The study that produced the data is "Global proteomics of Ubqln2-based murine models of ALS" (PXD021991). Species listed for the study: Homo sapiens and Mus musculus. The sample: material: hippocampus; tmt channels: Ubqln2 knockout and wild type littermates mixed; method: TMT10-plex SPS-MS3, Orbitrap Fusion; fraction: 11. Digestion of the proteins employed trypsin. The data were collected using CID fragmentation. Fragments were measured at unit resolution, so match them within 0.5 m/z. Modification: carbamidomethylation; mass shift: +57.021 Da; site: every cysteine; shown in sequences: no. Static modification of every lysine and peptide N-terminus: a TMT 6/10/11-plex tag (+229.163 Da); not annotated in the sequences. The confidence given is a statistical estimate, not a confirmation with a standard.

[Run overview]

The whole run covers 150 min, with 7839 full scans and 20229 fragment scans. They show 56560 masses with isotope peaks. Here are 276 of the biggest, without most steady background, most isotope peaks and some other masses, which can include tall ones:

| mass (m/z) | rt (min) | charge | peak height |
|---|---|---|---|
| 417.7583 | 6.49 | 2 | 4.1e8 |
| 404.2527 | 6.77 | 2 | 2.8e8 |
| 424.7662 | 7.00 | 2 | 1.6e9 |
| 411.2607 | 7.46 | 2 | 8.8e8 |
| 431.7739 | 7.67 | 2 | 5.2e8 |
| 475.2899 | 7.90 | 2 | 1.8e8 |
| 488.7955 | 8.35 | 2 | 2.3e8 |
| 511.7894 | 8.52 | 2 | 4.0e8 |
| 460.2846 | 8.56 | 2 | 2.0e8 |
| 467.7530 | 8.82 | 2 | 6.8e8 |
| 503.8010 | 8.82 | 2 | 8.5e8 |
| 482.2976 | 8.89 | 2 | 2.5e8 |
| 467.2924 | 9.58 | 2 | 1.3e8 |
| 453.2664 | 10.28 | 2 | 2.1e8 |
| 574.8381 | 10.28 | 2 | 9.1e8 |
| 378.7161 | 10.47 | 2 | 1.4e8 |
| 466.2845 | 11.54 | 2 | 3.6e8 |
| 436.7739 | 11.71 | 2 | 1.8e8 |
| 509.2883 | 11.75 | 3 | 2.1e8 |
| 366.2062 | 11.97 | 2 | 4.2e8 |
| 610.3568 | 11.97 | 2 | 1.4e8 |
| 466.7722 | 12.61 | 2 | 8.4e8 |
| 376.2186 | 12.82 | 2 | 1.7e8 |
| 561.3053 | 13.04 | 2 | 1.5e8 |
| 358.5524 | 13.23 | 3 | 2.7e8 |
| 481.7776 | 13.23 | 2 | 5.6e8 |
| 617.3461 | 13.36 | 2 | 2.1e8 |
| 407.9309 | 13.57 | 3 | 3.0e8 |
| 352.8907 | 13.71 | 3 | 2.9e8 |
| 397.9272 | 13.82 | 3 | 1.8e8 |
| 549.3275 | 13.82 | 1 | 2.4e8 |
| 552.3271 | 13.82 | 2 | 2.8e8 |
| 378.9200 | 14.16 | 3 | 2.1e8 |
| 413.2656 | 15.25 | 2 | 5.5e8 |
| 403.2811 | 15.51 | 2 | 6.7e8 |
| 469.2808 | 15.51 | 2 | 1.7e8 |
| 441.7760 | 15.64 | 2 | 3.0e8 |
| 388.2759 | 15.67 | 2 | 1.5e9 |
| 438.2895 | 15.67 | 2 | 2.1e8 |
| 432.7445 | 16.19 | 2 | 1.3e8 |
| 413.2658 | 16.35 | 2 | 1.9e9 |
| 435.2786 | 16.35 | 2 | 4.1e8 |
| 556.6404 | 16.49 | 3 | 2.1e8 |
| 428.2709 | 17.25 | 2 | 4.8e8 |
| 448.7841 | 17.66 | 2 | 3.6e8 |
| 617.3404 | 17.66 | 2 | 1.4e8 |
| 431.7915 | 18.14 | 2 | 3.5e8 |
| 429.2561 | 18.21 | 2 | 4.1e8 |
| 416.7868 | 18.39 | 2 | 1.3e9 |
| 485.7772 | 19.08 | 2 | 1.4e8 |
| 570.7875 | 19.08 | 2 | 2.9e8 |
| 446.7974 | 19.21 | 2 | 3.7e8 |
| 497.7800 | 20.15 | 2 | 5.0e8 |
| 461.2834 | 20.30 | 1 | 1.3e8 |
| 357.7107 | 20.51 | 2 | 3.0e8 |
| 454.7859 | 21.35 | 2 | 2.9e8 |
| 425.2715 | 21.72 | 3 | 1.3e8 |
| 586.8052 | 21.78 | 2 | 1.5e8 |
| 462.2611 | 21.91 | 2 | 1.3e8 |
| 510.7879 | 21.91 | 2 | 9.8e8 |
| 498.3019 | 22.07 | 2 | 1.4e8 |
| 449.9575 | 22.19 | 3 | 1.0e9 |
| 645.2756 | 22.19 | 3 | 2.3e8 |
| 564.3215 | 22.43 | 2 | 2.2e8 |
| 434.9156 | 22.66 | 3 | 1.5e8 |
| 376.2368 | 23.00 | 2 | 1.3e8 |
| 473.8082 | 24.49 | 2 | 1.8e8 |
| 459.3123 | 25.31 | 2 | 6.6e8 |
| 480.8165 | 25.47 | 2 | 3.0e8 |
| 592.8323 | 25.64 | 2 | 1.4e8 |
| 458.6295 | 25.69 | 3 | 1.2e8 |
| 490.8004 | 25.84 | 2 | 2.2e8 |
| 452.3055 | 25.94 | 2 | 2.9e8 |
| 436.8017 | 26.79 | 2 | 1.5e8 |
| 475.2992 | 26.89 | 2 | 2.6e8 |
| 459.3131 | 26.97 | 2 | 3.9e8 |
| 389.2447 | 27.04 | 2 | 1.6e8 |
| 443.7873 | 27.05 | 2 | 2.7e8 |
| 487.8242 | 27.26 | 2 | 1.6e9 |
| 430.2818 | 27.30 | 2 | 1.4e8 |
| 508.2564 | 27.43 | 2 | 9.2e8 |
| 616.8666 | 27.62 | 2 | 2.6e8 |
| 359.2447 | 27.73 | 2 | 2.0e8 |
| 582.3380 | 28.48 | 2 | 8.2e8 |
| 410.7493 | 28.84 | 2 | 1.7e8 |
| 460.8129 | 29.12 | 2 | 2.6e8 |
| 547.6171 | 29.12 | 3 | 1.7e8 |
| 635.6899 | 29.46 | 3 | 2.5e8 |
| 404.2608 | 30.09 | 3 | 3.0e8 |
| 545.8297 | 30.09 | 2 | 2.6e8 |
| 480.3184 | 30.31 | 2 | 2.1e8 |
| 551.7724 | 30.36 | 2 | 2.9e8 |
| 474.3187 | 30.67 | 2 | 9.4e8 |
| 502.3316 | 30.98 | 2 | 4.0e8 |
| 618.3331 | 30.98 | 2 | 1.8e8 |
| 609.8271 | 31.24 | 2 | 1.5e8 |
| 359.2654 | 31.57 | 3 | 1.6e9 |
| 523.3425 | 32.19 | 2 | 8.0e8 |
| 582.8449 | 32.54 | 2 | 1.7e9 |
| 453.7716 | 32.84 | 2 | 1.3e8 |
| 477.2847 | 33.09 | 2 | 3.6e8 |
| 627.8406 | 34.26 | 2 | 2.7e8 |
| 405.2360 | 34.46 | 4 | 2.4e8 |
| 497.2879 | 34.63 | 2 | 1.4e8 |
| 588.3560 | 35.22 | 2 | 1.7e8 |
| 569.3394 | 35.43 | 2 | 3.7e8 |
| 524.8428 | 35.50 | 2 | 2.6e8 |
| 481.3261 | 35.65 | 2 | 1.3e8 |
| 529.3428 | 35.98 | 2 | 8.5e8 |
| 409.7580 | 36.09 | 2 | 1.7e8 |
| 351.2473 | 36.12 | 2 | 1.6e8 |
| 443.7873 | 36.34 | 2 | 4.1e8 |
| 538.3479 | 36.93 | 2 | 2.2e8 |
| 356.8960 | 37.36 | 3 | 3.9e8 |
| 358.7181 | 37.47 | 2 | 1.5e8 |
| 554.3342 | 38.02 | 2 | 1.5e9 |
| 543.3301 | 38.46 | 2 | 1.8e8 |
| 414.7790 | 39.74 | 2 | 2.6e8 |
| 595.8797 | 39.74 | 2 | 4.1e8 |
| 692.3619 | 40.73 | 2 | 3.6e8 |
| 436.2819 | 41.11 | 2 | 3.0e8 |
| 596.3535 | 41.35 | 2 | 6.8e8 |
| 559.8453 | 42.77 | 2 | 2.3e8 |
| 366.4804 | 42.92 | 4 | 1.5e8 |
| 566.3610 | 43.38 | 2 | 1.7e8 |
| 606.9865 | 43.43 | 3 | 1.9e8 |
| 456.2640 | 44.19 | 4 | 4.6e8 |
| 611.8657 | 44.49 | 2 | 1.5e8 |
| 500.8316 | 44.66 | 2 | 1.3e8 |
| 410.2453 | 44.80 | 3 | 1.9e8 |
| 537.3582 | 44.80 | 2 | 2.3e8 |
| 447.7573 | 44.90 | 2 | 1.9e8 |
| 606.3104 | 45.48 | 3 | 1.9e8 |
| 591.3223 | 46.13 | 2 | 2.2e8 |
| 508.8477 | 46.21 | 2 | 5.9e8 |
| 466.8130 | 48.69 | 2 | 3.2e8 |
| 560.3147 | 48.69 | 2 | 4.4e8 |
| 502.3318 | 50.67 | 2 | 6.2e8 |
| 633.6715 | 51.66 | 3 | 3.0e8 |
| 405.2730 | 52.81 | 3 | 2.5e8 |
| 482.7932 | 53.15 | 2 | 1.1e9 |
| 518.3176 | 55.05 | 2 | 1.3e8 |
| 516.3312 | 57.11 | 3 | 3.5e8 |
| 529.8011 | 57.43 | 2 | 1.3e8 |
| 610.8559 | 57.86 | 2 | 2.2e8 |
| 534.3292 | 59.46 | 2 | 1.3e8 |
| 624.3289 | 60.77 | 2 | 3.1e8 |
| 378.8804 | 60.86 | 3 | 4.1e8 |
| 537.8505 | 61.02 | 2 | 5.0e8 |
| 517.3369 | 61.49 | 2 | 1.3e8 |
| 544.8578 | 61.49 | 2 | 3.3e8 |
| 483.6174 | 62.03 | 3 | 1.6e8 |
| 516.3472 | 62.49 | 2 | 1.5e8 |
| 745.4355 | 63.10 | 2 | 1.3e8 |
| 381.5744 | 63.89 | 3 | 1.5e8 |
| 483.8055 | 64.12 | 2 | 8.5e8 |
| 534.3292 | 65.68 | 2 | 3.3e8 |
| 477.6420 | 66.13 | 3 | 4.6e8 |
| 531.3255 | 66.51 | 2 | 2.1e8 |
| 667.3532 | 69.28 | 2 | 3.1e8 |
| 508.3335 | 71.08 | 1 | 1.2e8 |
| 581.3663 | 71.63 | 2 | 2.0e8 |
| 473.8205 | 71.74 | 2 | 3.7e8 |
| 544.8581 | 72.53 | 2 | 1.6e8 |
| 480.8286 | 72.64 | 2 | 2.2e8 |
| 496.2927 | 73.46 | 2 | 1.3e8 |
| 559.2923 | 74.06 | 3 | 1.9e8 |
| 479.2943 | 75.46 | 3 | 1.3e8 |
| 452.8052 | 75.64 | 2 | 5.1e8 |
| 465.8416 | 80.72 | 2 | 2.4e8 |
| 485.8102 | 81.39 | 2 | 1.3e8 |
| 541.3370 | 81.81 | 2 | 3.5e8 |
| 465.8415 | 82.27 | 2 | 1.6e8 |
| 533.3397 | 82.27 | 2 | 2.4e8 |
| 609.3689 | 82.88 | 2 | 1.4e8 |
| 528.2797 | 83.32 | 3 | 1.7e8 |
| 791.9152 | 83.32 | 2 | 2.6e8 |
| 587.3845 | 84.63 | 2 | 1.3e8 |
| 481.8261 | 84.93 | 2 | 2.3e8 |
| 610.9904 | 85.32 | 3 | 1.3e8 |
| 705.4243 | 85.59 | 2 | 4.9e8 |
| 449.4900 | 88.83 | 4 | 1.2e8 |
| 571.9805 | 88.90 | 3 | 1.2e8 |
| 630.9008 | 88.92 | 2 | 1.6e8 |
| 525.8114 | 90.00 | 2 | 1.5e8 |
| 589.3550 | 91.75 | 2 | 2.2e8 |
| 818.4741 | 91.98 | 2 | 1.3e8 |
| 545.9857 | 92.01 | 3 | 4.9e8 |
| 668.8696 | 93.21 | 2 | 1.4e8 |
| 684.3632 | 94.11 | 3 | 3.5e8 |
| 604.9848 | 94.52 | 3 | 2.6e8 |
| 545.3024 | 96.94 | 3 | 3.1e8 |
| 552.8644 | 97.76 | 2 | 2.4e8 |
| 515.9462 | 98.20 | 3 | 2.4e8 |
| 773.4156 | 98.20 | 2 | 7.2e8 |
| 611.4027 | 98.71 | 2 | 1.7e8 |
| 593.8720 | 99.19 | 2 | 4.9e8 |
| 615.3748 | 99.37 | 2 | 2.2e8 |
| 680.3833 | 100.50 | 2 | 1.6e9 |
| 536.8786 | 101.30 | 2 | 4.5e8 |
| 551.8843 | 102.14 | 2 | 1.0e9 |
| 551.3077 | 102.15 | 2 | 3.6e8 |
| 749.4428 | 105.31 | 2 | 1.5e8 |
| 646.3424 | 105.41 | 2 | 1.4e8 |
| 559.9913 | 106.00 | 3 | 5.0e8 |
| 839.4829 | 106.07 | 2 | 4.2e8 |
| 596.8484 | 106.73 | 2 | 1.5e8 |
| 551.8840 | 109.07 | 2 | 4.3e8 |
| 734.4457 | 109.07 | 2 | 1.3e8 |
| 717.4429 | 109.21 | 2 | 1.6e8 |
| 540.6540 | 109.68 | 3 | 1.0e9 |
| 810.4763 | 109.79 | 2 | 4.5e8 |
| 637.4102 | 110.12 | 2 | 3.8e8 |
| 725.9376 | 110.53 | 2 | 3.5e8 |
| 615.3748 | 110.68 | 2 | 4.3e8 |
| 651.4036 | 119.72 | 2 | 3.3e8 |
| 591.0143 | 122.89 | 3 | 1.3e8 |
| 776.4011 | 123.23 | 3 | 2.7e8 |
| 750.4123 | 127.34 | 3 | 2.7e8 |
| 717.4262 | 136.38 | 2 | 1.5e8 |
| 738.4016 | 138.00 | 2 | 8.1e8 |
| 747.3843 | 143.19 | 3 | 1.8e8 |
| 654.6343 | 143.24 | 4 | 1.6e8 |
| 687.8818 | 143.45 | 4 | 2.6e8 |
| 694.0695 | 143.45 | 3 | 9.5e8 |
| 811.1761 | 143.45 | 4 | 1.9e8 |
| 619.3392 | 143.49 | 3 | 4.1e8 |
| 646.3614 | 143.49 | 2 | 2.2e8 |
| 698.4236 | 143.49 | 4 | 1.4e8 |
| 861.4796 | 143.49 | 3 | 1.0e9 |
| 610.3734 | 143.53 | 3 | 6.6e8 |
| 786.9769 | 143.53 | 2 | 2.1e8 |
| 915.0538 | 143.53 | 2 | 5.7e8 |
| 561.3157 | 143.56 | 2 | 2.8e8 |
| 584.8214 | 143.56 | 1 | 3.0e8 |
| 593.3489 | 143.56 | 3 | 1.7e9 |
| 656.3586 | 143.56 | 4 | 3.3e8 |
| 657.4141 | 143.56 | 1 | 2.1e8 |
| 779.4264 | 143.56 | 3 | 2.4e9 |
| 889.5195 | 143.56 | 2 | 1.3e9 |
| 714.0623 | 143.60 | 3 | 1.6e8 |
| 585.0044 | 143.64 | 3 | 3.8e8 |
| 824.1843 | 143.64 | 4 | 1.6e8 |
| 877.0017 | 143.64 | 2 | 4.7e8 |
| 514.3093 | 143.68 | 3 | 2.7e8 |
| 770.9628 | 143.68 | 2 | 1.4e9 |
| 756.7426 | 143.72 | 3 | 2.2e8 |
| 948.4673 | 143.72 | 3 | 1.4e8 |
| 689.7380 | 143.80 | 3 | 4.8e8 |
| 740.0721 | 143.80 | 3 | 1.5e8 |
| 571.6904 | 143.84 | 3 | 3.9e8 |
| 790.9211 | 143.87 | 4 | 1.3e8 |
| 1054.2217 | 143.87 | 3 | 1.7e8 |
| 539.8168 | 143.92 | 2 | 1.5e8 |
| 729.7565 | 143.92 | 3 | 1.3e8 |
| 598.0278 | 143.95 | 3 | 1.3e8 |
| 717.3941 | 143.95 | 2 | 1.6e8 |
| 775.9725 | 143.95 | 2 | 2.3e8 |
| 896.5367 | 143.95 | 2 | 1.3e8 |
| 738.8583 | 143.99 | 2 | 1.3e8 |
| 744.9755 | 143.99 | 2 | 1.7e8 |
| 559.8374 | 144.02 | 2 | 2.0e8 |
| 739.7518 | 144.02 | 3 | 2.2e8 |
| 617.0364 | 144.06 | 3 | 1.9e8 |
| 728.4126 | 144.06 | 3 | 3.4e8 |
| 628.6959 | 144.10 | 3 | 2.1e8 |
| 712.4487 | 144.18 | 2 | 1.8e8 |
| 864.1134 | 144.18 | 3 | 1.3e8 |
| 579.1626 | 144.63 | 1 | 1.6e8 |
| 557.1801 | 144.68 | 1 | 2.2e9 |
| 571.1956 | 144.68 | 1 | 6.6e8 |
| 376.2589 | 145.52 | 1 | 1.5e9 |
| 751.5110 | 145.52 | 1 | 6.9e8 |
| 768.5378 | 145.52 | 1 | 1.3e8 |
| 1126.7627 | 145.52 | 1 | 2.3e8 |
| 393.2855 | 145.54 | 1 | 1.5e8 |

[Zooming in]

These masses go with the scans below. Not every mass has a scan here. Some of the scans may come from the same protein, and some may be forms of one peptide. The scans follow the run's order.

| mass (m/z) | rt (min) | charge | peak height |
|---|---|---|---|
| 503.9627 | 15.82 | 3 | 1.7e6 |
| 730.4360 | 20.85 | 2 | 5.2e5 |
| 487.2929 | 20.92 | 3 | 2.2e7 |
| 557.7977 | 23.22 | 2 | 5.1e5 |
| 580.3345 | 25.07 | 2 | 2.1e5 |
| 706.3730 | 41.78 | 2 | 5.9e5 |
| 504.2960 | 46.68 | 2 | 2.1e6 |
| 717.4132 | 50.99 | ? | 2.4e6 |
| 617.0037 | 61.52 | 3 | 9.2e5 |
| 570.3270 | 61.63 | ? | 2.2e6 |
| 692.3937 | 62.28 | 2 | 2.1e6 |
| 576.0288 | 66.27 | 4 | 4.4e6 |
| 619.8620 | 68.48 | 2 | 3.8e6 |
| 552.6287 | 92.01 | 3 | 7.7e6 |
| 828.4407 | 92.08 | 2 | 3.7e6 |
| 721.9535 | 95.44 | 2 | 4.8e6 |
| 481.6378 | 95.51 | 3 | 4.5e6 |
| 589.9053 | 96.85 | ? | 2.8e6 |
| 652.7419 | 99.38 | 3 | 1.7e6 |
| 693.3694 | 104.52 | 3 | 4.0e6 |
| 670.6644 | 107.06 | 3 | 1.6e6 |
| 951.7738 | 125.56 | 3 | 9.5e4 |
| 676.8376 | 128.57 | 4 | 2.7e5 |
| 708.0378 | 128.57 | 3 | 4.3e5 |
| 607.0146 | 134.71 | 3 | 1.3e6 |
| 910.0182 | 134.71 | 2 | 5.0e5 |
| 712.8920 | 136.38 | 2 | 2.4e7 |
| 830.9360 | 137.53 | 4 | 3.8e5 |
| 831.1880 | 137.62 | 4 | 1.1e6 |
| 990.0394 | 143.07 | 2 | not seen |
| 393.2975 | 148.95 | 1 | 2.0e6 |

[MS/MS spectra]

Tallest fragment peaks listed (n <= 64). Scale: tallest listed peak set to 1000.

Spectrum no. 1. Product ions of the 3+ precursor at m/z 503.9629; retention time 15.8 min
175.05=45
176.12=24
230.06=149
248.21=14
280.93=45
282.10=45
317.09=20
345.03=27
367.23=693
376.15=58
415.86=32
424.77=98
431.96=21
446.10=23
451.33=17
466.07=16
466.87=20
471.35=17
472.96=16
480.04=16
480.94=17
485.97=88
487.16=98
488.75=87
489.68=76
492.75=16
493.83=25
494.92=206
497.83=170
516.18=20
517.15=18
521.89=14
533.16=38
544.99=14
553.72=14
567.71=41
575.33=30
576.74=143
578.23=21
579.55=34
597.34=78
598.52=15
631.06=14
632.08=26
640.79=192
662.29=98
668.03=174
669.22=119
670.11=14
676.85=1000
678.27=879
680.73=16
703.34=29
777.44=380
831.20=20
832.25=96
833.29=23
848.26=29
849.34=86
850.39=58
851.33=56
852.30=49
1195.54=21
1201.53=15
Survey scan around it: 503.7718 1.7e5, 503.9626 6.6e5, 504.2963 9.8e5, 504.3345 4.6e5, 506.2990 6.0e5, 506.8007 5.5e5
Fragment annotation:
367.23 → y_2²⁺
424.77 → y_3²⁺
533.16 → b_3
567.71 → b_6²⁺
597.34 → y_6²⁺
662.29 → b_4
777.44 → b_5
Best hit: SSEEDKK (99%)
Source protein: General vesicular transport factor p115 (Uso1, Q9Z1Z0) (or a close relative)

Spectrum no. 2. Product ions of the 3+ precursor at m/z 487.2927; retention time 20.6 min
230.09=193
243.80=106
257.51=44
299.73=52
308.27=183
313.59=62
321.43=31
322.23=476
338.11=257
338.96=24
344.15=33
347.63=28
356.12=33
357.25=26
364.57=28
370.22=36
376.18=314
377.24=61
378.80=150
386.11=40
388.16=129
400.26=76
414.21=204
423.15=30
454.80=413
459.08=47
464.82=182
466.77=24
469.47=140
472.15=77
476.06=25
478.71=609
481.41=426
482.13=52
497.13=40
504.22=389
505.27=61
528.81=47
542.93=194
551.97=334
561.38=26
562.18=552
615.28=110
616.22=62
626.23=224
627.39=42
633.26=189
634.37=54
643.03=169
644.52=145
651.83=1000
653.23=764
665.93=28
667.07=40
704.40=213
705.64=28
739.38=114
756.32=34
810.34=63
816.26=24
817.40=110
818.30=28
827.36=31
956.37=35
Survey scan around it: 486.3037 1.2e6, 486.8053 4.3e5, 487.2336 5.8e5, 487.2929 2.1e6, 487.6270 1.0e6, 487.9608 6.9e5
Fragment annotation:
322.23 → b_3²⁺
376.18 → y_1
377.24 → y_1+i
378.80 → b_4²⁺
386.11 → b_1
414.21 → b_5²⁺
464.82 → y_6-H2O²⁺
478.71 → b_6²⁺
481.41 → prec-H2O³⁺
504.22 → y_2
505.27 → y_2+i
542.93 → b_7²⁺
615.28 → a_3 or y_3-H2O
626.23 → b_3-NH3
627.39 → b_3-NH3+i
633.26 → y_3
634.37 → y_3+i
704.40 → y_4
739.38 → b_4-NH3
756.32 → b_4
810.34 → b_5-NH3
817.40 → y_5
818.30 → y_5+i
827.36 → b_5
956.37 → b_6
Best hit: RQEIAEQK (99%)
Source protein: Kinesin-like protein KIF3B (Kif3b, Q61771) (or a close relative)

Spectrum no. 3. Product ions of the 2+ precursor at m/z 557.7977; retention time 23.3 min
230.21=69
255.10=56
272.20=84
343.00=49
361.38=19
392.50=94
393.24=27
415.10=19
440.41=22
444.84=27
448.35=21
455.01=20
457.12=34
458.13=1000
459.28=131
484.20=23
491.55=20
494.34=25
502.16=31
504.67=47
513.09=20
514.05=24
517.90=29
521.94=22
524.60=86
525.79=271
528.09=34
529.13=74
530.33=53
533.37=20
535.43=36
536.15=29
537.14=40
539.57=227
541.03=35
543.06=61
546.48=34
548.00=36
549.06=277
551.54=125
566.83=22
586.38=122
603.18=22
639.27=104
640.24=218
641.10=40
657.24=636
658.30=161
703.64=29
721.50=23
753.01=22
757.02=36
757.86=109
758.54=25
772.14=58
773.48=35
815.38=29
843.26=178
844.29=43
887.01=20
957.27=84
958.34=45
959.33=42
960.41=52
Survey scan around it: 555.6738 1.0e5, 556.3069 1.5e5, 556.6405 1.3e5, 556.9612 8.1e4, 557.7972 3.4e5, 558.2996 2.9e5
Fragment annotation:
255.10 → y_2-NH3
272.20 → y_2
343.00 → b_1
415.10 → y_3-NH3
458.13 → b_2
459.28 → b_2+i
529.13 → y_4
586.38 → b_3
640.24 → y_5-NH3
641.10 → y_5-NH3+i
657.24 → y_5
658.30 → y_5+i
772.14 → y_6
843.26 → b_5
844.29 → b_5+i
Best hit: IDQPCPR (85%)
Source protein: Cadherin EGF LAG seven-pass G-type receptor 2 (Celsr2, Q9R0M0)

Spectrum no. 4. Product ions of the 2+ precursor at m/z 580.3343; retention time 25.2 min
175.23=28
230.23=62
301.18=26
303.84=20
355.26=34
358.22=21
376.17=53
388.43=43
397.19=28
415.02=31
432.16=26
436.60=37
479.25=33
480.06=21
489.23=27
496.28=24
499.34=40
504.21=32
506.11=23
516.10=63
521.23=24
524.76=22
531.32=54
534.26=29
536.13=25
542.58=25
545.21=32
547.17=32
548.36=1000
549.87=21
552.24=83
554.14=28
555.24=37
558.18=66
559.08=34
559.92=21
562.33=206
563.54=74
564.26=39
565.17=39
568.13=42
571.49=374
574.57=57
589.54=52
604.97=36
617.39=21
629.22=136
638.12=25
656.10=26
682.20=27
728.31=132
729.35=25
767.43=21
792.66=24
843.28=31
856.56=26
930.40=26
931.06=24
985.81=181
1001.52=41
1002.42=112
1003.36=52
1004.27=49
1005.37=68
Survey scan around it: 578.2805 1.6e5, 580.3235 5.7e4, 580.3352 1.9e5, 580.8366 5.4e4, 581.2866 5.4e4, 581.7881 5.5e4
Fragment annotation:
175.23 → y_1
432.16 → y_3
499.34 → b_3-NH3
516.10 → b_3
531.32 → y_4
571.49 → prec-H2O²⁺
629.22 → b_4
728.31 → b_5
729.35 → b_5+i
856.56 → b_6
Best hit: SAQLVQER (99%)
Source protein: Trinucleotide repeat-containing gene 18 protein (TNRC18, O15417, Homo sapiens)

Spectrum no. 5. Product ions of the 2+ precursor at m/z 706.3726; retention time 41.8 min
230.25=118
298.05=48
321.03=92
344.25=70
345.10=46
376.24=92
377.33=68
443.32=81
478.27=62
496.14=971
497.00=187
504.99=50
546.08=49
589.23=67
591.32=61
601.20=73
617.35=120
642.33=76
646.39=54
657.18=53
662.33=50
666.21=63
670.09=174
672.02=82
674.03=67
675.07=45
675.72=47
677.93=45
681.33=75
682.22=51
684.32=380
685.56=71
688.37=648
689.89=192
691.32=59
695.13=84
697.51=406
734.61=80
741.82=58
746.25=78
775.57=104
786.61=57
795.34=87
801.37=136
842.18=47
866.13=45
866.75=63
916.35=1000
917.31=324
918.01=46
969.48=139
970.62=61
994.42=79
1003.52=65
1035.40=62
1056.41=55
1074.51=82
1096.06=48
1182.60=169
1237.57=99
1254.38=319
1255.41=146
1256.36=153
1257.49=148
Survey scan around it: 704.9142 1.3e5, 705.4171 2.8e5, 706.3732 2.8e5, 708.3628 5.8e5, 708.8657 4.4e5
Fragment annotation:
321.03 → y_2-NH3
478.27 → y_4-H2O
496.14 → y_4
497.00 → y_4+i
589.23 → a_4
617.35 → b_4
688.37 → b_5
697.51 → prec-H2O²⁺
795.34 → y_7
801.37 → b_6
916.35 → b_7
917.31 → b_7+i
994.42 → y_9
1003.52 → b_8
1056.41 → b_9-H2O
1074.51 → b_9
1237.57 → b_10
Best hit: STQAALDSAYR (99%)
Source protein: TATA element modulatory factor (Tmf1, B9EKI3)

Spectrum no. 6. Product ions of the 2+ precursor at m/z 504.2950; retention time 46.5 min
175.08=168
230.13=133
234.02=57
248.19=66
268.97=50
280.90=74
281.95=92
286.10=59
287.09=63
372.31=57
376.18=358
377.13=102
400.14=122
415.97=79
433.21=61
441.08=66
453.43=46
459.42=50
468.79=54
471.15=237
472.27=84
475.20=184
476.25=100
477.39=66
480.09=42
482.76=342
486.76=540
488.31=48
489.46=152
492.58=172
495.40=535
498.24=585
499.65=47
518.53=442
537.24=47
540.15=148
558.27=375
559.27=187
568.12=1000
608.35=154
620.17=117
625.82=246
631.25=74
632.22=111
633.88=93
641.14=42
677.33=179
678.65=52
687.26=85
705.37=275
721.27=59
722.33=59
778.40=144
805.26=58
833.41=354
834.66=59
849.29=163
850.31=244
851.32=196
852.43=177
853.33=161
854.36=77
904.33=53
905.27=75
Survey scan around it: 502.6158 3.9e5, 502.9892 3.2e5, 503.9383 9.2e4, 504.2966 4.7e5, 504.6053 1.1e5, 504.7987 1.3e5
Fragment annotation:
175.08 → y_1
286.10 → y_2-NH3
287.09 → b_1
372.31 → a_2
400.14 → b_2
433.21 → y_3-NH3
471.15 → b_3
472.27 → b_3+i
495.40 → prec-H2O²⁺
537.24 → y_4
558.27 → b_4
559.27 → b_4+i
608.35 → y_5
677.33 → a_5
687.26 → b_5-H2O
705.37 → b_5
721.27 → y_6
833.41 → b_6
Best hit: GLASFQR (90%)
Source protein: Lysosomal-trafficking regulator (Lyst, P97412)

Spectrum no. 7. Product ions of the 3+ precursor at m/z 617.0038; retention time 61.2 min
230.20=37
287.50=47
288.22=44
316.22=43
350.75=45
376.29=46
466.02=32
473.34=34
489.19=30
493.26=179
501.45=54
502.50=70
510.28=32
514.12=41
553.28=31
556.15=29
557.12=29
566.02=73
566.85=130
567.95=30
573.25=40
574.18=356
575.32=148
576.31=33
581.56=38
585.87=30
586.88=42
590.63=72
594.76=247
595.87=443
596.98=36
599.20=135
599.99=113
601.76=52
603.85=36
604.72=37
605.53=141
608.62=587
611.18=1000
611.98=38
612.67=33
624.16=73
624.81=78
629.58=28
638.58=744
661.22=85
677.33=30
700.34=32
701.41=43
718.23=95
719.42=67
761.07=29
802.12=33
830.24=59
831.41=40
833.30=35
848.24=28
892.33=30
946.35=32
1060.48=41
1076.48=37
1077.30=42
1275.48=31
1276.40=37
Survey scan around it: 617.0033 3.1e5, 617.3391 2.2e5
Fragment annotation:
287.50 → y_3²⁺
510.28 → y_8²⁺
566.85 → y_9²⁺
574.18 → y_3
575.32 → y_3+i
594.76 → b_10²⁺
611.18 → prec-H2O³⁺
624.16 → y_10²⁺
638.58 → b_11²⁺
661.22 → y_4
700.34 → y_5-H2O
718.23 → y_5
1275.48 → b_11
Best hit: SPSTDITAEGSPTK (99%)
Source protein: Potassium voltage-gated channel subfamily KQT member 5 (Kcnq5, Q9JK45)

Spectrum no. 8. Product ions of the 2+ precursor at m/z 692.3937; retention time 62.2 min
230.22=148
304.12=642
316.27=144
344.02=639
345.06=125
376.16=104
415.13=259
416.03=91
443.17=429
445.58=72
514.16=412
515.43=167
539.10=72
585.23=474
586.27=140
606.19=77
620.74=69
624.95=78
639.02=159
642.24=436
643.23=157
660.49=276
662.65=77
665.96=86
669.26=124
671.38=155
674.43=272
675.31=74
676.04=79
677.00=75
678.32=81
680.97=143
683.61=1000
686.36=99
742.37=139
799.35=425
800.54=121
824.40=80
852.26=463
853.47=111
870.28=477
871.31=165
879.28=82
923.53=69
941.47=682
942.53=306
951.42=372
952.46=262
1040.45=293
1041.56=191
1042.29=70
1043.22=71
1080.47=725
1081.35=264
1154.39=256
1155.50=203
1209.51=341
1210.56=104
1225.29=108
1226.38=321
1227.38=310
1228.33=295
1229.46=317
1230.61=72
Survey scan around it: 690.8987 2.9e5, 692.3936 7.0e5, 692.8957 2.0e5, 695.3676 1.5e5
Fragment annotation:
304.12 → y_2
344.02 → b_1
415.13 → a_2
443.17 → b_2
514.16 → b_3
585.23 → b_4
586.27 → b_4+i
642.24 → b_5
643.23 → b_5+i
683.61 → prec-H2O²⁺
742.37 → y_6
799.35 → y_7
800.54 → y_7+i
824.40 → a_7
852.26 → b_7
870.28 → y_8
871.31 → y_8+i
941.47 → y_9
942.53 → y_9+i
951.42 → b_8
952.46 → b_8+i
1040.45 → y_10
1041.56 → y_10+i
1080.47 → b_9
1081.35 → b_9+i
1209.51 → b_10
1210.56 → b_10+i
Best hit: NVAAGPLVEER (99%)
Source protein: Diacylglycerol kinase (Dgkz, A2AHJ7)

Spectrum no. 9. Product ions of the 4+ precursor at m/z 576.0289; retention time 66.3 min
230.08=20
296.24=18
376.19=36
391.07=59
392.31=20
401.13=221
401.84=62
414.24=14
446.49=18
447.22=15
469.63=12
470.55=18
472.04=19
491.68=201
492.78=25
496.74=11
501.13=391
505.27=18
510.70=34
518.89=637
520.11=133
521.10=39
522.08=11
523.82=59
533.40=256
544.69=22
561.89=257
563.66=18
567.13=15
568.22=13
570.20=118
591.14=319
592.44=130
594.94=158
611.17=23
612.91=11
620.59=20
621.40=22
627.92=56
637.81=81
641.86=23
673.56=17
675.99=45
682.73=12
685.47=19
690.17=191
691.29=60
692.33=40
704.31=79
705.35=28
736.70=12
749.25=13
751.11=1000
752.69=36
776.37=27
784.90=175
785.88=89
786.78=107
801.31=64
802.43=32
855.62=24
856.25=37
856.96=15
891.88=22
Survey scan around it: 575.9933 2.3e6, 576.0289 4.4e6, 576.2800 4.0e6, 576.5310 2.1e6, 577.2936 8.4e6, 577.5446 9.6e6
Fragment annotation:
391.07 → y_3
401.13 → y_7²⁺
501.13 → b_10³⁺
510.70 → b_6²⁺
520.11 → y_4
521.10 → y_4+i
533.40 → b_11³⁺
591.14 → y_5
592.44 → b_7²⁺ or y_15³⁺
637.81 → b_14³⁺ or y_16³⁺
704.31 → y_6
705.35 → y_6+i
751.11 → b_10²⁺
801.31 → y_7
802.43 → y_7+i
Best hit: CHLQDHYGPYPLAESER (98%)
Source protein: Connector enhancer of kinase suppressor of ras 2 (Cnksr2, Q80YA9)

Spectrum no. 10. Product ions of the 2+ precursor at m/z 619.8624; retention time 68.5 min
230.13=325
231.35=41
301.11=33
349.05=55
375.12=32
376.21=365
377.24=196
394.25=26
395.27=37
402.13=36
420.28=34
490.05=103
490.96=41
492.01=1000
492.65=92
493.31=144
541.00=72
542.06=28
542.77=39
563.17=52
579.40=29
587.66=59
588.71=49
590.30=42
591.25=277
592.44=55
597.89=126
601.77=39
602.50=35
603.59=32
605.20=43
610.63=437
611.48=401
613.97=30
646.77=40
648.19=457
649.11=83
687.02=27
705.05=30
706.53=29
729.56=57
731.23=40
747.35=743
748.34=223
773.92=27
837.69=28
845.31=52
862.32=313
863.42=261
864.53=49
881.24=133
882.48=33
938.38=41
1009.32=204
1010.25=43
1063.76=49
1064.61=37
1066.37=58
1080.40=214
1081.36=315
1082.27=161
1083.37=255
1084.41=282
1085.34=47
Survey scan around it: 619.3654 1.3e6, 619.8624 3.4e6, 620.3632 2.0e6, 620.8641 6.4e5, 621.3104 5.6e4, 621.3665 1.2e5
Fragment annotation:
349.05 → a_1
376.21 → y_1
490.05 → y_2
490.96 → y_2+i
492.01 → b_2
563.17 → a_3
591.25 → b_3 or y_3
610.63 → prec-H2O²⁺
648.19 → y_4
649.11 → y_4+i
731.23 → b_5-H2O
747.35 → y_5
748.34 → y_5+i
862.32 → y_6
Best hit: FDVGTNK (95%)
Source protein: Phosphatidylinositol 4,5-bisphosphate 5-phosphatase A (Inpp5j, P59644)

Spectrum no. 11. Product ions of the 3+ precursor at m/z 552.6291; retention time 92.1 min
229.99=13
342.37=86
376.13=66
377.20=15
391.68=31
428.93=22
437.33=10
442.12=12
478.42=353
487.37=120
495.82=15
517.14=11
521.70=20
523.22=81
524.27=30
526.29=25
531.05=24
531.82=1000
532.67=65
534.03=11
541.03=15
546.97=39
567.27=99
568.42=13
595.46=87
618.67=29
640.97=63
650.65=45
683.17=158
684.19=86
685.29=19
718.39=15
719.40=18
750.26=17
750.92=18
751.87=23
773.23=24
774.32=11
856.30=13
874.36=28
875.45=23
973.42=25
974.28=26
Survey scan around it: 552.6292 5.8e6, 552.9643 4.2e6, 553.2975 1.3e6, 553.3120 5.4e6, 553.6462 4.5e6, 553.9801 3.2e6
Fragment annotation:
342.37 → y_3²⁺
376.13 → y_1
377.20 → y_1+i
391.68 → y_4²⁺
478.42 → b_7-H2O²⁺
487.37 → b_7²⁺
523.22 → y_2
524.27 → y_2+i
567.27 → b_8²⁺
683.17 → y_3
684.19 → y_3+i
773.23 → b_5
774.32 → b_5+i
874.36 → b_6
973.42 → b_7
Best hit: EEGEVTVCFK (99%)
Source protein: Dynactin subunit 4 (Dctn4, Q8CBY8)

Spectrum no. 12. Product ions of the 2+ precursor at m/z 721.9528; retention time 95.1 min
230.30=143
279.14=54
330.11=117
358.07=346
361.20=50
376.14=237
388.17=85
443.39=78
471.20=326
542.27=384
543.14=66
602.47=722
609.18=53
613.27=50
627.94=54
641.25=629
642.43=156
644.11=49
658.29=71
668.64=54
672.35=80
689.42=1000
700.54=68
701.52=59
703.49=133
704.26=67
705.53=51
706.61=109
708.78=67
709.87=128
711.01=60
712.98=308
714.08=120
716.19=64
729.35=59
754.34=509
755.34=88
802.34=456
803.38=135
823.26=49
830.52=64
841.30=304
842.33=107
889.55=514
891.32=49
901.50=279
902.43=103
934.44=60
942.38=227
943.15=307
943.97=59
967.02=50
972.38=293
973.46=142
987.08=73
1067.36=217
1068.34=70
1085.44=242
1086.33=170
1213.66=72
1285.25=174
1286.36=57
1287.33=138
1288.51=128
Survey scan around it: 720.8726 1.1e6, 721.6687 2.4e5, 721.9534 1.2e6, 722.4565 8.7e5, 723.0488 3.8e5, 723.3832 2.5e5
Fragment annotation:
330.11 → a_1
358.07 → b_1
376.14 → y_1
471.20 → b_2
542.27 → b_3
543.14 → b_3+i
602.47 → y_3
613.27 → a_4
641.25 → b_4
642.43 → b_4+i
672.35 → y_4-NH3
689.42 → y_4
712.98 → prec-H2O²⁺
754.34 → b_5
755.34 → b_5+i
802.34 → y_5
803.38 → y_5+i
823.26 → b_6-H2O
841.30 → b_6
842.33 → b_6+i
901.50 → y_6
902.43 → y_6+i
972.38 → y_7
973.46 → y_7+i
1067.36 → b_8
1068.34 → b_8+i
1085.44 → y_8
1086.33 → y_8+i
Best hit: QLAVISPEK (99%)
Source protein: Zinc finger RNA-binding protein (Zfr, O88532)

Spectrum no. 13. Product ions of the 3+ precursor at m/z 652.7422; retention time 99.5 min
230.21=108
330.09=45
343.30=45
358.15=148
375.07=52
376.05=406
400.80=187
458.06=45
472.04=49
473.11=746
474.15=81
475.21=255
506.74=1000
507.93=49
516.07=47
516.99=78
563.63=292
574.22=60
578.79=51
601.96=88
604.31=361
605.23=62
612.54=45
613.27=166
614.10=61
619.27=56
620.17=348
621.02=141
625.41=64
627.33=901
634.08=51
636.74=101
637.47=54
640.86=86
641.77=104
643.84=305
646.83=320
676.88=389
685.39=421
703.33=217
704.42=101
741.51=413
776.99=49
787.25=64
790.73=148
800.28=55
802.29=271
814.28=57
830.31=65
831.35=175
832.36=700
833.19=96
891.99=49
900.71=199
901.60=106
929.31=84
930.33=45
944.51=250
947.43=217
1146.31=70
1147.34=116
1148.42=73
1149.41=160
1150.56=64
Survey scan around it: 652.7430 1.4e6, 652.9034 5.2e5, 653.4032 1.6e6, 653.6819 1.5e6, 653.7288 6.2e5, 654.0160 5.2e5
Fragment annotation:
358.15 → y_1-H2O
376.05 → y_1
400.80 → b_3²⁺
473.11 → y_6²⁺
475.21 → y_2
506.74 → b_5²⁺
563.63 → b_6²⁺
578.79 → y_8²⁺
604.31 → y_3
605.23 → y_3+i
627.33 → b_7²⁺
646.83 → prec-H2O³⁺
676.88 → b_8²⁺
685.39 → y_10²⁺
703.33 → y_4
704.42 → y_4+i
741.51 → b_9²⁺
790.73 → b_10²⁺
800.28 → b_3
831.35 → y_5
944.51 → y_6
Best hit: KVNPDLQVEVK (99%)
Source protein: Zinc finger RNA-binding protein (Zfr, O88532)

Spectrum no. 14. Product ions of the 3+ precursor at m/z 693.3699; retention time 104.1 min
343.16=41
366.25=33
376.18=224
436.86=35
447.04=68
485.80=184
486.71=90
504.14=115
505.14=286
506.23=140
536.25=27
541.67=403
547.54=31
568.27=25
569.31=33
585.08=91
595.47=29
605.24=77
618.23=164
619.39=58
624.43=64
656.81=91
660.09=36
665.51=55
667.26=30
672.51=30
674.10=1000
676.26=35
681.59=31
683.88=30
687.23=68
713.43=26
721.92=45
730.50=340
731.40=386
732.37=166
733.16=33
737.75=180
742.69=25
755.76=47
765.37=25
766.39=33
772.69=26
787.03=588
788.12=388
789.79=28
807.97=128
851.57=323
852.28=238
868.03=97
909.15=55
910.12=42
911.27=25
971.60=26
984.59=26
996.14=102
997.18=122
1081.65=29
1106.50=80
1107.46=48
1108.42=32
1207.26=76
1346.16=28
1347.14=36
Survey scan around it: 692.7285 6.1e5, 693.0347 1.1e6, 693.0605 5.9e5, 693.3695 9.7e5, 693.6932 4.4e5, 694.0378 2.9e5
Fragment annotation:
376.18 → y_1
505.14 → y_2
541.67 → y_8²⁺
585.08 → y_9²⁺
618.23 → y_3
619.39 → y_3+i
674.10 → b_11²⁺
713.43 → y_4-H2O
730.50 → b_12²⁺
731.40 → y_4
732.37 → y_4+i
787.03 → b_13²⁺
851.57 → b_14²⁺
909.15 → b_6
984.59 → y_7
996.14 → b_7
1081.65 → y_8
Best hit: EDTSSCSPPGVLLEK selected as M+1 (99%)
Source protein: Rho GTPase-activating protein 39 (Arhgap39, P59281)

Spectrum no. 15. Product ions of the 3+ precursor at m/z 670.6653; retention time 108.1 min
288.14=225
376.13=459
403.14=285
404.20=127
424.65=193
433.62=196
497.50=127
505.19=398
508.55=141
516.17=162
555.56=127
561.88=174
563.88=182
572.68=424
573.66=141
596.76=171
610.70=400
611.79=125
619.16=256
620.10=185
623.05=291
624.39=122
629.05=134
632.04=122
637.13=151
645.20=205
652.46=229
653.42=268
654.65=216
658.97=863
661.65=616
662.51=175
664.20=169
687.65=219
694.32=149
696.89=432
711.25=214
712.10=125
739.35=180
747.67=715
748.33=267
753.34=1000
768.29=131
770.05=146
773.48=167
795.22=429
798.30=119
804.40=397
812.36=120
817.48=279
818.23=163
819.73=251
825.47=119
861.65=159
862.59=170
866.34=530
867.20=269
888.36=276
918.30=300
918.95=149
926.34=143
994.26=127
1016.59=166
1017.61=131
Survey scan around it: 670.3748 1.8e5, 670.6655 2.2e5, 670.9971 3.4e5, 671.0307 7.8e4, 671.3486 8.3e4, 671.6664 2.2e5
Fragment annotation:
288.14 → y_2
403.14 → y_3
516.17 → y_4
561.88 → b_7²⁺
572.68 → y_9²⁺
619.16 → b_8²⁺
645.20 → y_5
658.97 → y_11²⁺
694.32 → b_3
747.67 → b_10²⁺
773.48 → y_6
795.22 → b_4
798.30 → y_13²⁺
804.40 → b_11²⁺
866.34 → b_5
867.20 → b_5+i
888.36 → y_7
918.30 → b_13²⁺
Best hit: WDYTAQQDQELDIR (99%)
Source protein: Cytoplasmic protein NCK2 (Nck2, O55033)

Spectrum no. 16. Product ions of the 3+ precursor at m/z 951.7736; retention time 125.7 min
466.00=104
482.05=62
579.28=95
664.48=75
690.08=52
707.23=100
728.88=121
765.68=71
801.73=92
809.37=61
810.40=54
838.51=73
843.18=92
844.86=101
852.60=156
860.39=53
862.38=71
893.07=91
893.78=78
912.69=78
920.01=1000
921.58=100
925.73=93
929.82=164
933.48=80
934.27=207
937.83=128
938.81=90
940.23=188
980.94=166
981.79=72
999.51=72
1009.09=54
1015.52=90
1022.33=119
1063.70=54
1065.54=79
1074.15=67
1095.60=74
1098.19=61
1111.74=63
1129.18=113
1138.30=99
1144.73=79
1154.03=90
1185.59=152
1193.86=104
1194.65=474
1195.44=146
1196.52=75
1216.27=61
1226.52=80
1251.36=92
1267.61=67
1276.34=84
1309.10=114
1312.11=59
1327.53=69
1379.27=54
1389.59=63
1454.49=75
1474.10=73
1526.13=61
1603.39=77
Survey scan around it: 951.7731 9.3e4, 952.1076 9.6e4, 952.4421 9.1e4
Fragment annotation:
466.00 → y_3
579.28 → y_4
707.23 → y_5 or b_4
728.88 → b_11-H2O²⁺
801.73 → b_12²⁺
843.18 → b_13-H2O²⁺
852.60 → b_13²⁺
893.07 → b_6 or y_7
980.94 → y_16²⁺ or b_15²⁺
1022.33 → y_8
1138.30 → b_18²⁺
1185.59 → b_19-H2O²⁺
1194.65 → b_19²⁺
1226.52 → b_9
1251.36 → y_10
1276.34 → b_20²⁺
1327.53 → b_10
Best hit: MCDAGEGLYTFQTQEGEQIYQR (99%)
Source protein: Docking protein 4 (Dok4, Q99KE3)

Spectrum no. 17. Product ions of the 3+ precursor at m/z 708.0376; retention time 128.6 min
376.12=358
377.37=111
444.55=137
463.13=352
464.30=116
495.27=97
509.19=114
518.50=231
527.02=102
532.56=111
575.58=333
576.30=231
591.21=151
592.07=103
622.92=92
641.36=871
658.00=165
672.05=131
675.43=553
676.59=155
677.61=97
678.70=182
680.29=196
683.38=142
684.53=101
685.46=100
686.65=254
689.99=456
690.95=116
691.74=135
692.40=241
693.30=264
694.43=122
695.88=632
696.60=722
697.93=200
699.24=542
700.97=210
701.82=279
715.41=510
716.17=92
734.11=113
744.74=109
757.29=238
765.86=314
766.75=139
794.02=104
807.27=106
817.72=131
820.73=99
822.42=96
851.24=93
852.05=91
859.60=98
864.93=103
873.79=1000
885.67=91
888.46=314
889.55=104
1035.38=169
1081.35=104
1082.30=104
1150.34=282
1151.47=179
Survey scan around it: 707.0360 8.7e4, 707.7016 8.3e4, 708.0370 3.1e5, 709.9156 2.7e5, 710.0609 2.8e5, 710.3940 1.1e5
Fragment annotation:
376.12 → y_1
463.13 → y_2
464.30 → y_2+i
591.21 → y_3
622.92 → b_8²⁺
692.40 → y_4
701.82 → prec-H2O³⁺
715.41 → b_10²⁺
765.86 → b_11²⁺
851.24 → b_5
873.79 → b_13²⁺
1081.35 → b_7
Best hit: FVEVM[Oxidation]TEYNATQSK selected as M+1 (80%)
Source protein: Syntaxin-1B (Stx1b, P61264), if the peptide is right

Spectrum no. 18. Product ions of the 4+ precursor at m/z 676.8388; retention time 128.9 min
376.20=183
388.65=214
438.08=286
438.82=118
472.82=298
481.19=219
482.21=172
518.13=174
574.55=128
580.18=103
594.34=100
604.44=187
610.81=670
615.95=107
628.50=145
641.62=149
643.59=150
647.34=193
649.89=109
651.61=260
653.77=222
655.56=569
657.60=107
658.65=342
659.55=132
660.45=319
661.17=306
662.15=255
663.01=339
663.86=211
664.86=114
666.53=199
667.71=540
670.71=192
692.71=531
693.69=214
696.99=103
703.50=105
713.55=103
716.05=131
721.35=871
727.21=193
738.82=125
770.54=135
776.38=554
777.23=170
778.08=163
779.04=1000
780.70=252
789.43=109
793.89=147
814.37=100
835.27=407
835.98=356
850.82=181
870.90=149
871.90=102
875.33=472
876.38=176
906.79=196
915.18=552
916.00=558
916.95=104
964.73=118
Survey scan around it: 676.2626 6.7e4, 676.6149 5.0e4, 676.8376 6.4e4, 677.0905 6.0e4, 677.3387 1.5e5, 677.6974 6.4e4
Fragment annotation: nothing assigned
Best hit: unassigned

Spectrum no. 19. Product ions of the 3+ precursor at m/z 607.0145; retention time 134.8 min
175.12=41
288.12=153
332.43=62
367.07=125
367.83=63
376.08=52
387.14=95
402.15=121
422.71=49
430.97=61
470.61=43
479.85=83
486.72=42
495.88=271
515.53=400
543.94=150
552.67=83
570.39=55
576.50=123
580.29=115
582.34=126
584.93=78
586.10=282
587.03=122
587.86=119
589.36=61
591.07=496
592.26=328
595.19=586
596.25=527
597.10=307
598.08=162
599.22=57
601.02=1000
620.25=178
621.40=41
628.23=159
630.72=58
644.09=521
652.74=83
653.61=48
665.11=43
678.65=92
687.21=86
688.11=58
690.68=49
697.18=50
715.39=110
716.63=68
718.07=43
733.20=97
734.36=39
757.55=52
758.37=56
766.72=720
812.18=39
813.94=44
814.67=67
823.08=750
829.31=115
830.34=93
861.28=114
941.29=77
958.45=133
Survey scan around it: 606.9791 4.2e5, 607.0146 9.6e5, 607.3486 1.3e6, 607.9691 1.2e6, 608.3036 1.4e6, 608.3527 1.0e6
Fragment annotation:
175.12 → y_1
288.12 → y_2
387.14 → y_3
479.85 → y_8²⁺
486.72 → b_6-H2O²⁺
495.88 → b_6²⁺
515.53 → y_4
543.94 → y_9²⁺ or b_7-H2O²⁺
552.67 → b_7²⁺
601.02 → prec-H2O³⁺
620.25 → b_3
621.40 → b_3+i
628.23 → y_5
644.09 → b_9-H2O²⁺
652.74 → b_9²⁺
715.39 → y_6 or b_4-H2O
733.20 → b_4
734.36 → b_4+i
766.72 → b_11²⁺
813.94 → b_12-H2O²⁺
823.08 → b_12²⁺
829.31 → y_7
861.28 → b_5
958.45 → y_8
Best hit: YLNLQENSIQVIR (99%)
Source protein: Leucine-rich repeat-containing protein 4B (Lrrc4b, P0C192)

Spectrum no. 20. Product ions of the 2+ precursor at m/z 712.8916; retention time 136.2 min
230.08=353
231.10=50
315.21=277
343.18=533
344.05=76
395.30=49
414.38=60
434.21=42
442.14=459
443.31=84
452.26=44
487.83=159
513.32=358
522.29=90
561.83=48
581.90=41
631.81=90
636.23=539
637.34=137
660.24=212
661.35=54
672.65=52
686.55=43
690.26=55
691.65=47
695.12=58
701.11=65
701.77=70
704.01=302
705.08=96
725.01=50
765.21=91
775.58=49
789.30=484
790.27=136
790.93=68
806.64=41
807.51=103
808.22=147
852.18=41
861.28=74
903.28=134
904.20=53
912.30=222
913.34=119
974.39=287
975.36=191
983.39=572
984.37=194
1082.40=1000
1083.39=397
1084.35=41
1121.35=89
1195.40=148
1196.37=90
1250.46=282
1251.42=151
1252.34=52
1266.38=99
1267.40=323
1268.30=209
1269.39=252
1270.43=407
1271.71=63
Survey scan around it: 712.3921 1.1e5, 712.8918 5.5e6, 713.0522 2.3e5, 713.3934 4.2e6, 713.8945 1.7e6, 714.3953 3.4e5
Fragment annotation:
315.21 → a_1
343.18 → b_1
434.21 → y_3-NH3
442.14 → b_2
443.31 → b_2+i
513.32 → b_3
522.29 → y_4
636.23 → y_5
637.34 → y_5+i
660.24 → b_4
661.35 → b_4+i
704.01 → prec-H2O²⁺
765.21 → y_6
789.30 → b_5
790.27 → b_5+i
903.28 → b_6
904.20 → b_6+i
912.30 → y_7
913.34 → y_7+i
974.39 → b_7
975.36 → b_7+i
983.39 → y_8
984.37 → y_8+i
1082.40 → y_9
1083.39 → y_9+i
1121.35 → b_8
1250.46 → b_9
1251.42 → b_9+i
Best hit: IVAFENAFER (99%)
Source protein: General vesicular transport factor p115 (Uso1, Q9Z1Z0)

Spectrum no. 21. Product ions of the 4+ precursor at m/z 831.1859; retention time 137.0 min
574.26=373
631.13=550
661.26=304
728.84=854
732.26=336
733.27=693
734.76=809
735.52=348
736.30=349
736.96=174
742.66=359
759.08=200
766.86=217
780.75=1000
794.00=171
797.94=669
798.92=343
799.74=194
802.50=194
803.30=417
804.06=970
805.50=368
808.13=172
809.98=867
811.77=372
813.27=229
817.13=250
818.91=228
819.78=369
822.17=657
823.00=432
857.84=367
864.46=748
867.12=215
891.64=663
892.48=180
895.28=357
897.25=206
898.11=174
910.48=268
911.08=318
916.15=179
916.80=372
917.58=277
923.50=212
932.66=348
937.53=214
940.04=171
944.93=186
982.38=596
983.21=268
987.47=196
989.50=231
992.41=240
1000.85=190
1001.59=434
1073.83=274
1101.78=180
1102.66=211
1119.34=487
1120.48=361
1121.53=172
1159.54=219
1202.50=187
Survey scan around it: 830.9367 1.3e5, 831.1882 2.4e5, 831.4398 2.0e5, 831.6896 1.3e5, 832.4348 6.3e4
Fragment annotation:
574.26 → y_6
631.13 → y_7
732.26 → y_8
780.75 → y_15²⁺ or b_20³⁺
797.94 → b_13²⁺
802.50 → y_24³⁺
864.46 → y_17²⁺
895.28 → y_9
982.38 → y_10
983.21 → y_10+i
987.47 → b_7-NH3 or y_29-H2O³⁺
989.50 → y_19²⁺
1000.85 → b_17²⁺
1073.83 → y_21²⁺
1101.78 → y_22²⁺
1119.34 → b_8
1120.48 → b_8+i
1159.54 → y_23²⁺ or b_9-NH3
Best hit: NYVVVLSDGPALHPAHTPQ[Deamidated]ISYTGPSASGR (50%); else NYVVVLSDGPALHPAHTPQISYTGPSASGR selected as M+1 (35%)
The extra dalton could be deamidation or an isotope peak.
Source protein: Cytoplasmic protein NCK2 (Nck2, O55033)

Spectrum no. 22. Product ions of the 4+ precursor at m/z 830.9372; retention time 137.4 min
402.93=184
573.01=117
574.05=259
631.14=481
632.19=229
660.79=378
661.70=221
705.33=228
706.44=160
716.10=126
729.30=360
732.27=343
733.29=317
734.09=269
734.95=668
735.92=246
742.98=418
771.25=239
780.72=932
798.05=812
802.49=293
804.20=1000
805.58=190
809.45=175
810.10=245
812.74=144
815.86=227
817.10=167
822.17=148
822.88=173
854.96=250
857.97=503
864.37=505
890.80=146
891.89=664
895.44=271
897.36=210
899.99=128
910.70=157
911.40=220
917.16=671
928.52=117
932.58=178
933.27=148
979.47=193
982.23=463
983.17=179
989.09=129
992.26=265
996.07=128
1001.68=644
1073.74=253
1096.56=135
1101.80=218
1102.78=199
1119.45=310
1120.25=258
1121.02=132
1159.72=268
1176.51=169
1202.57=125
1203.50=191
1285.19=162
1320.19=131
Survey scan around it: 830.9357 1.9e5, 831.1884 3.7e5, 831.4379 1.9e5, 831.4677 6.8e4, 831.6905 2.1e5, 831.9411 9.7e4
Fragment annotation:
574.05 → y_6
631.14 → y_7
632.19 → y_7+i
660.79 → y_13²⁺
705.33 → b_4
732.27 → y_8
734.95 → y_22³⁺
742.98 → b_19³⁺
798.05 → b_13²⁺
804.20 → b_5
809.45 → b_21³⁺
864.37 → y_17²⁺
895.44 → y_9
917.16 → b_6
932.58 → y_18²⁺
982.23 → y_10
983.17 → y_10+i
989.09 → y_19²⁺
1001.68 → b_27³⁺
1101.80 → y_22²⁺
1119.45 → b_8
1176.51 → b_9
1202.57 → y_24²⁺
Best hit: NYVVVLSDGPALHPAHTPQISYTGPSASGR (99%)
Source protein: Cytoplasmic protein NCK2 (Nck2, O55033)

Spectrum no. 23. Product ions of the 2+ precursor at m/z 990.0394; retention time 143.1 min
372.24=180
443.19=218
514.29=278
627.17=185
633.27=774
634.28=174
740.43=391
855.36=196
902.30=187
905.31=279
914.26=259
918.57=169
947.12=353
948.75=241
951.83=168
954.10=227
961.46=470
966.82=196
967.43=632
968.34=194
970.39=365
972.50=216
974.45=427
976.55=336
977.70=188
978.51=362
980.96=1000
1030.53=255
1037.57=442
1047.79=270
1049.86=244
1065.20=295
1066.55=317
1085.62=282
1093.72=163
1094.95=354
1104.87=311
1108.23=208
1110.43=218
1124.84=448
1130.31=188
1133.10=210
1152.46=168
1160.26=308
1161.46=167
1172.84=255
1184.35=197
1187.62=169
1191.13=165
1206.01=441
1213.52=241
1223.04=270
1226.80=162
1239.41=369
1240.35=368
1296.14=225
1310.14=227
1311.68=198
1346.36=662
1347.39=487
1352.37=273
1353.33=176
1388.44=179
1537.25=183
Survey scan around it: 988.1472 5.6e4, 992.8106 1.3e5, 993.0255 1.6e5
Fragment annotation:
372.24 → b_2
443.19 → b_3
514.29 → b_4
627.17 → b_5
633.27 → y_3
634.28 → y_3+i
740.43 → b_6
978.51 → y_6
980.96 → prec-H2O²⁺
1085.62 → b_9-NH3
1213.52 → b_10-H2O
1239.41 → y_8
1352.37 → y_9
1353.33 → y_9+i
Best hit: AAAALINFTEDCPK (98%)
Source protein: Importin-5 (Ipo5, Q8BKC5)

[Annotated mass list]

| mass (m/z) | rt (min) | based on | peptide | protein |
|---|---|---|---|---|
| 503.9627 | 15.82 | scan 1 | SSEEDKK | Uso1 (or a close relative) |
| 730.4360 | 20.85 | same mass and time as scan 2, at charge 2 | RQEIAEQK | Kif3b (or a close relative) |
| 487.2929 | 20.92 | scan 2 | RQEIAEQK | Kif3b (or a close relative) |
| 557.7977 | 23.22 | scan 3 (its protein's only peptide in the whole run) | IDQPCPR | Celsr2 (rests on one peptide) |
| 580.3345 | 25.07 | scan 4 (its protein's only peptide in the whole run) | SAQLVQER | TNRC18 (rests on one peptide) |
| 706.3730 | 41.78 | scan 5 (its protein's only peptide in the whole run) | STQAALDSAYR | Tmf1 (rests on one peptide) |
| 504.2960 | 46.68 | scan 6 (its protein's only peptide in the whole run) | GLASFQR | Lyst (rests on one peptide) |
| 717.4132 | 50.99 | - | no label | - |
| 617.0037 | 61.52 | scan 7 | SPSTDITAEGSPTK | Kcnq5 |
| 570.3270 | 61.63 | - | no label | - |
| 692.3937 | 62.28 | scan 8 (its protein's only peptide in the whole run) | NVAAGPLVEER | Dgkz (rests on one peptide) |
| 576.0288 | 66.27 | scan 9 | CHLQDHYGPYPLAESER | Cnksr2 |
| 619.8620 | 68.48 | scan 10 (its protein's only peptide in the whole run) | FDVGTNK | Inpp5j (rests on one peptide) |
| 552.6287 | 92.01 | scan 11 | EEGEVTVCFK | Dctn4 |
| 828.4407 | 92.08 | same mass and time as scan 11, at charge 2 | EEGEVTVCFK | Dctn4 |
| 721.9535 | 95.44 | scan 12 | QLAVISPEK | Zfr |
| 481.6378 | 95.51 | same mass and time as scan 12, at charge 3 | QLAVISPEK | Zfr |
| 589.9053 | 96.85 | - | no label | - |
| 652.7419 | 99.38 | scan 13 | KVNPDLQVEVK | Zfr |
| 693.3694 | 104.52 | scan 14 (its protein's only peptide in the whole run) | EDTSSCSPPGVLLEK selected as M+1 | Arhgap39 (rests on one peptide) |
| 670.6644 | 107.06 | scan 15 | WDYTAQQDQELDIR | Nck2 |
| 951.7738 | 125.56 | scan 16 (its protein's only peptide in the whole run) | MCDAGEGLYTFQTQEGEQIYQR | Dok4 (rests on one peptide) |
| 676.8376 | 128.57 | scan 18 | no label | - |
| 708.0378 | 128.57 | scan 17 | FVEVM[Oxidation]TEYNATQSK selected as M+1 (uncertain) | Stx1b, if the peptide is right |
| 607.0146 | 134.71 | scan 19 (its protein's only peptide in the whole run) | YLNLQENSIQVIR | Lrrc4b (rests on one peptide) |
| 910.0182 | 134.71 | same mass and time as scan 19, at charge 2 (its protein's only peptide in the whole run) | YLNLQENSIQVIR | Lrrc4b (rests on one peptide) |
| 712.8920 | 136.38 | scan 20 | IVAFENAFER | Uso1 |
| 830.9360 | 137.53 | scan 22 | NYVVVLSDGPALHPAHTPQISYTGPSASGR | Nck2 |
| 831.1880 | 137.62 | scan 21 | NYVVVLSDGPALHPAHTPQ[Deamidated]ISYTGPSASGR (uncertain) | Nck2 |
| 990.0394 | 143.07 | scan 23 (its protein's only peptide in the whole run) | AAAALINFTEDCPK | Ipo5 (rests on one peptide) |
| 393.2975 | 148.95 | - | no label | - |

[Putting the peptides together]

- Scans 1 and 20: 2 peptides of General vesicular transport factor p115 (Uso1, Q9Z1Z0). These scans cover residues 203-212 and 631-637 of its 959 residues. 1 of the peptides could also come from a close relative.
- Scans 12 and 13: 2 peptides of Zinc finger RNA-binding protein (Zfr, O88532). These scans cover residues 613-623 and 831-839 of its 1074 residues.
- Scans 15, 21 and 22: 2 peptides of Cytoplasmic protein NCK2 (Nck2, O55033). These scans cover residues 11-24 and 250-279 of its 380 residues.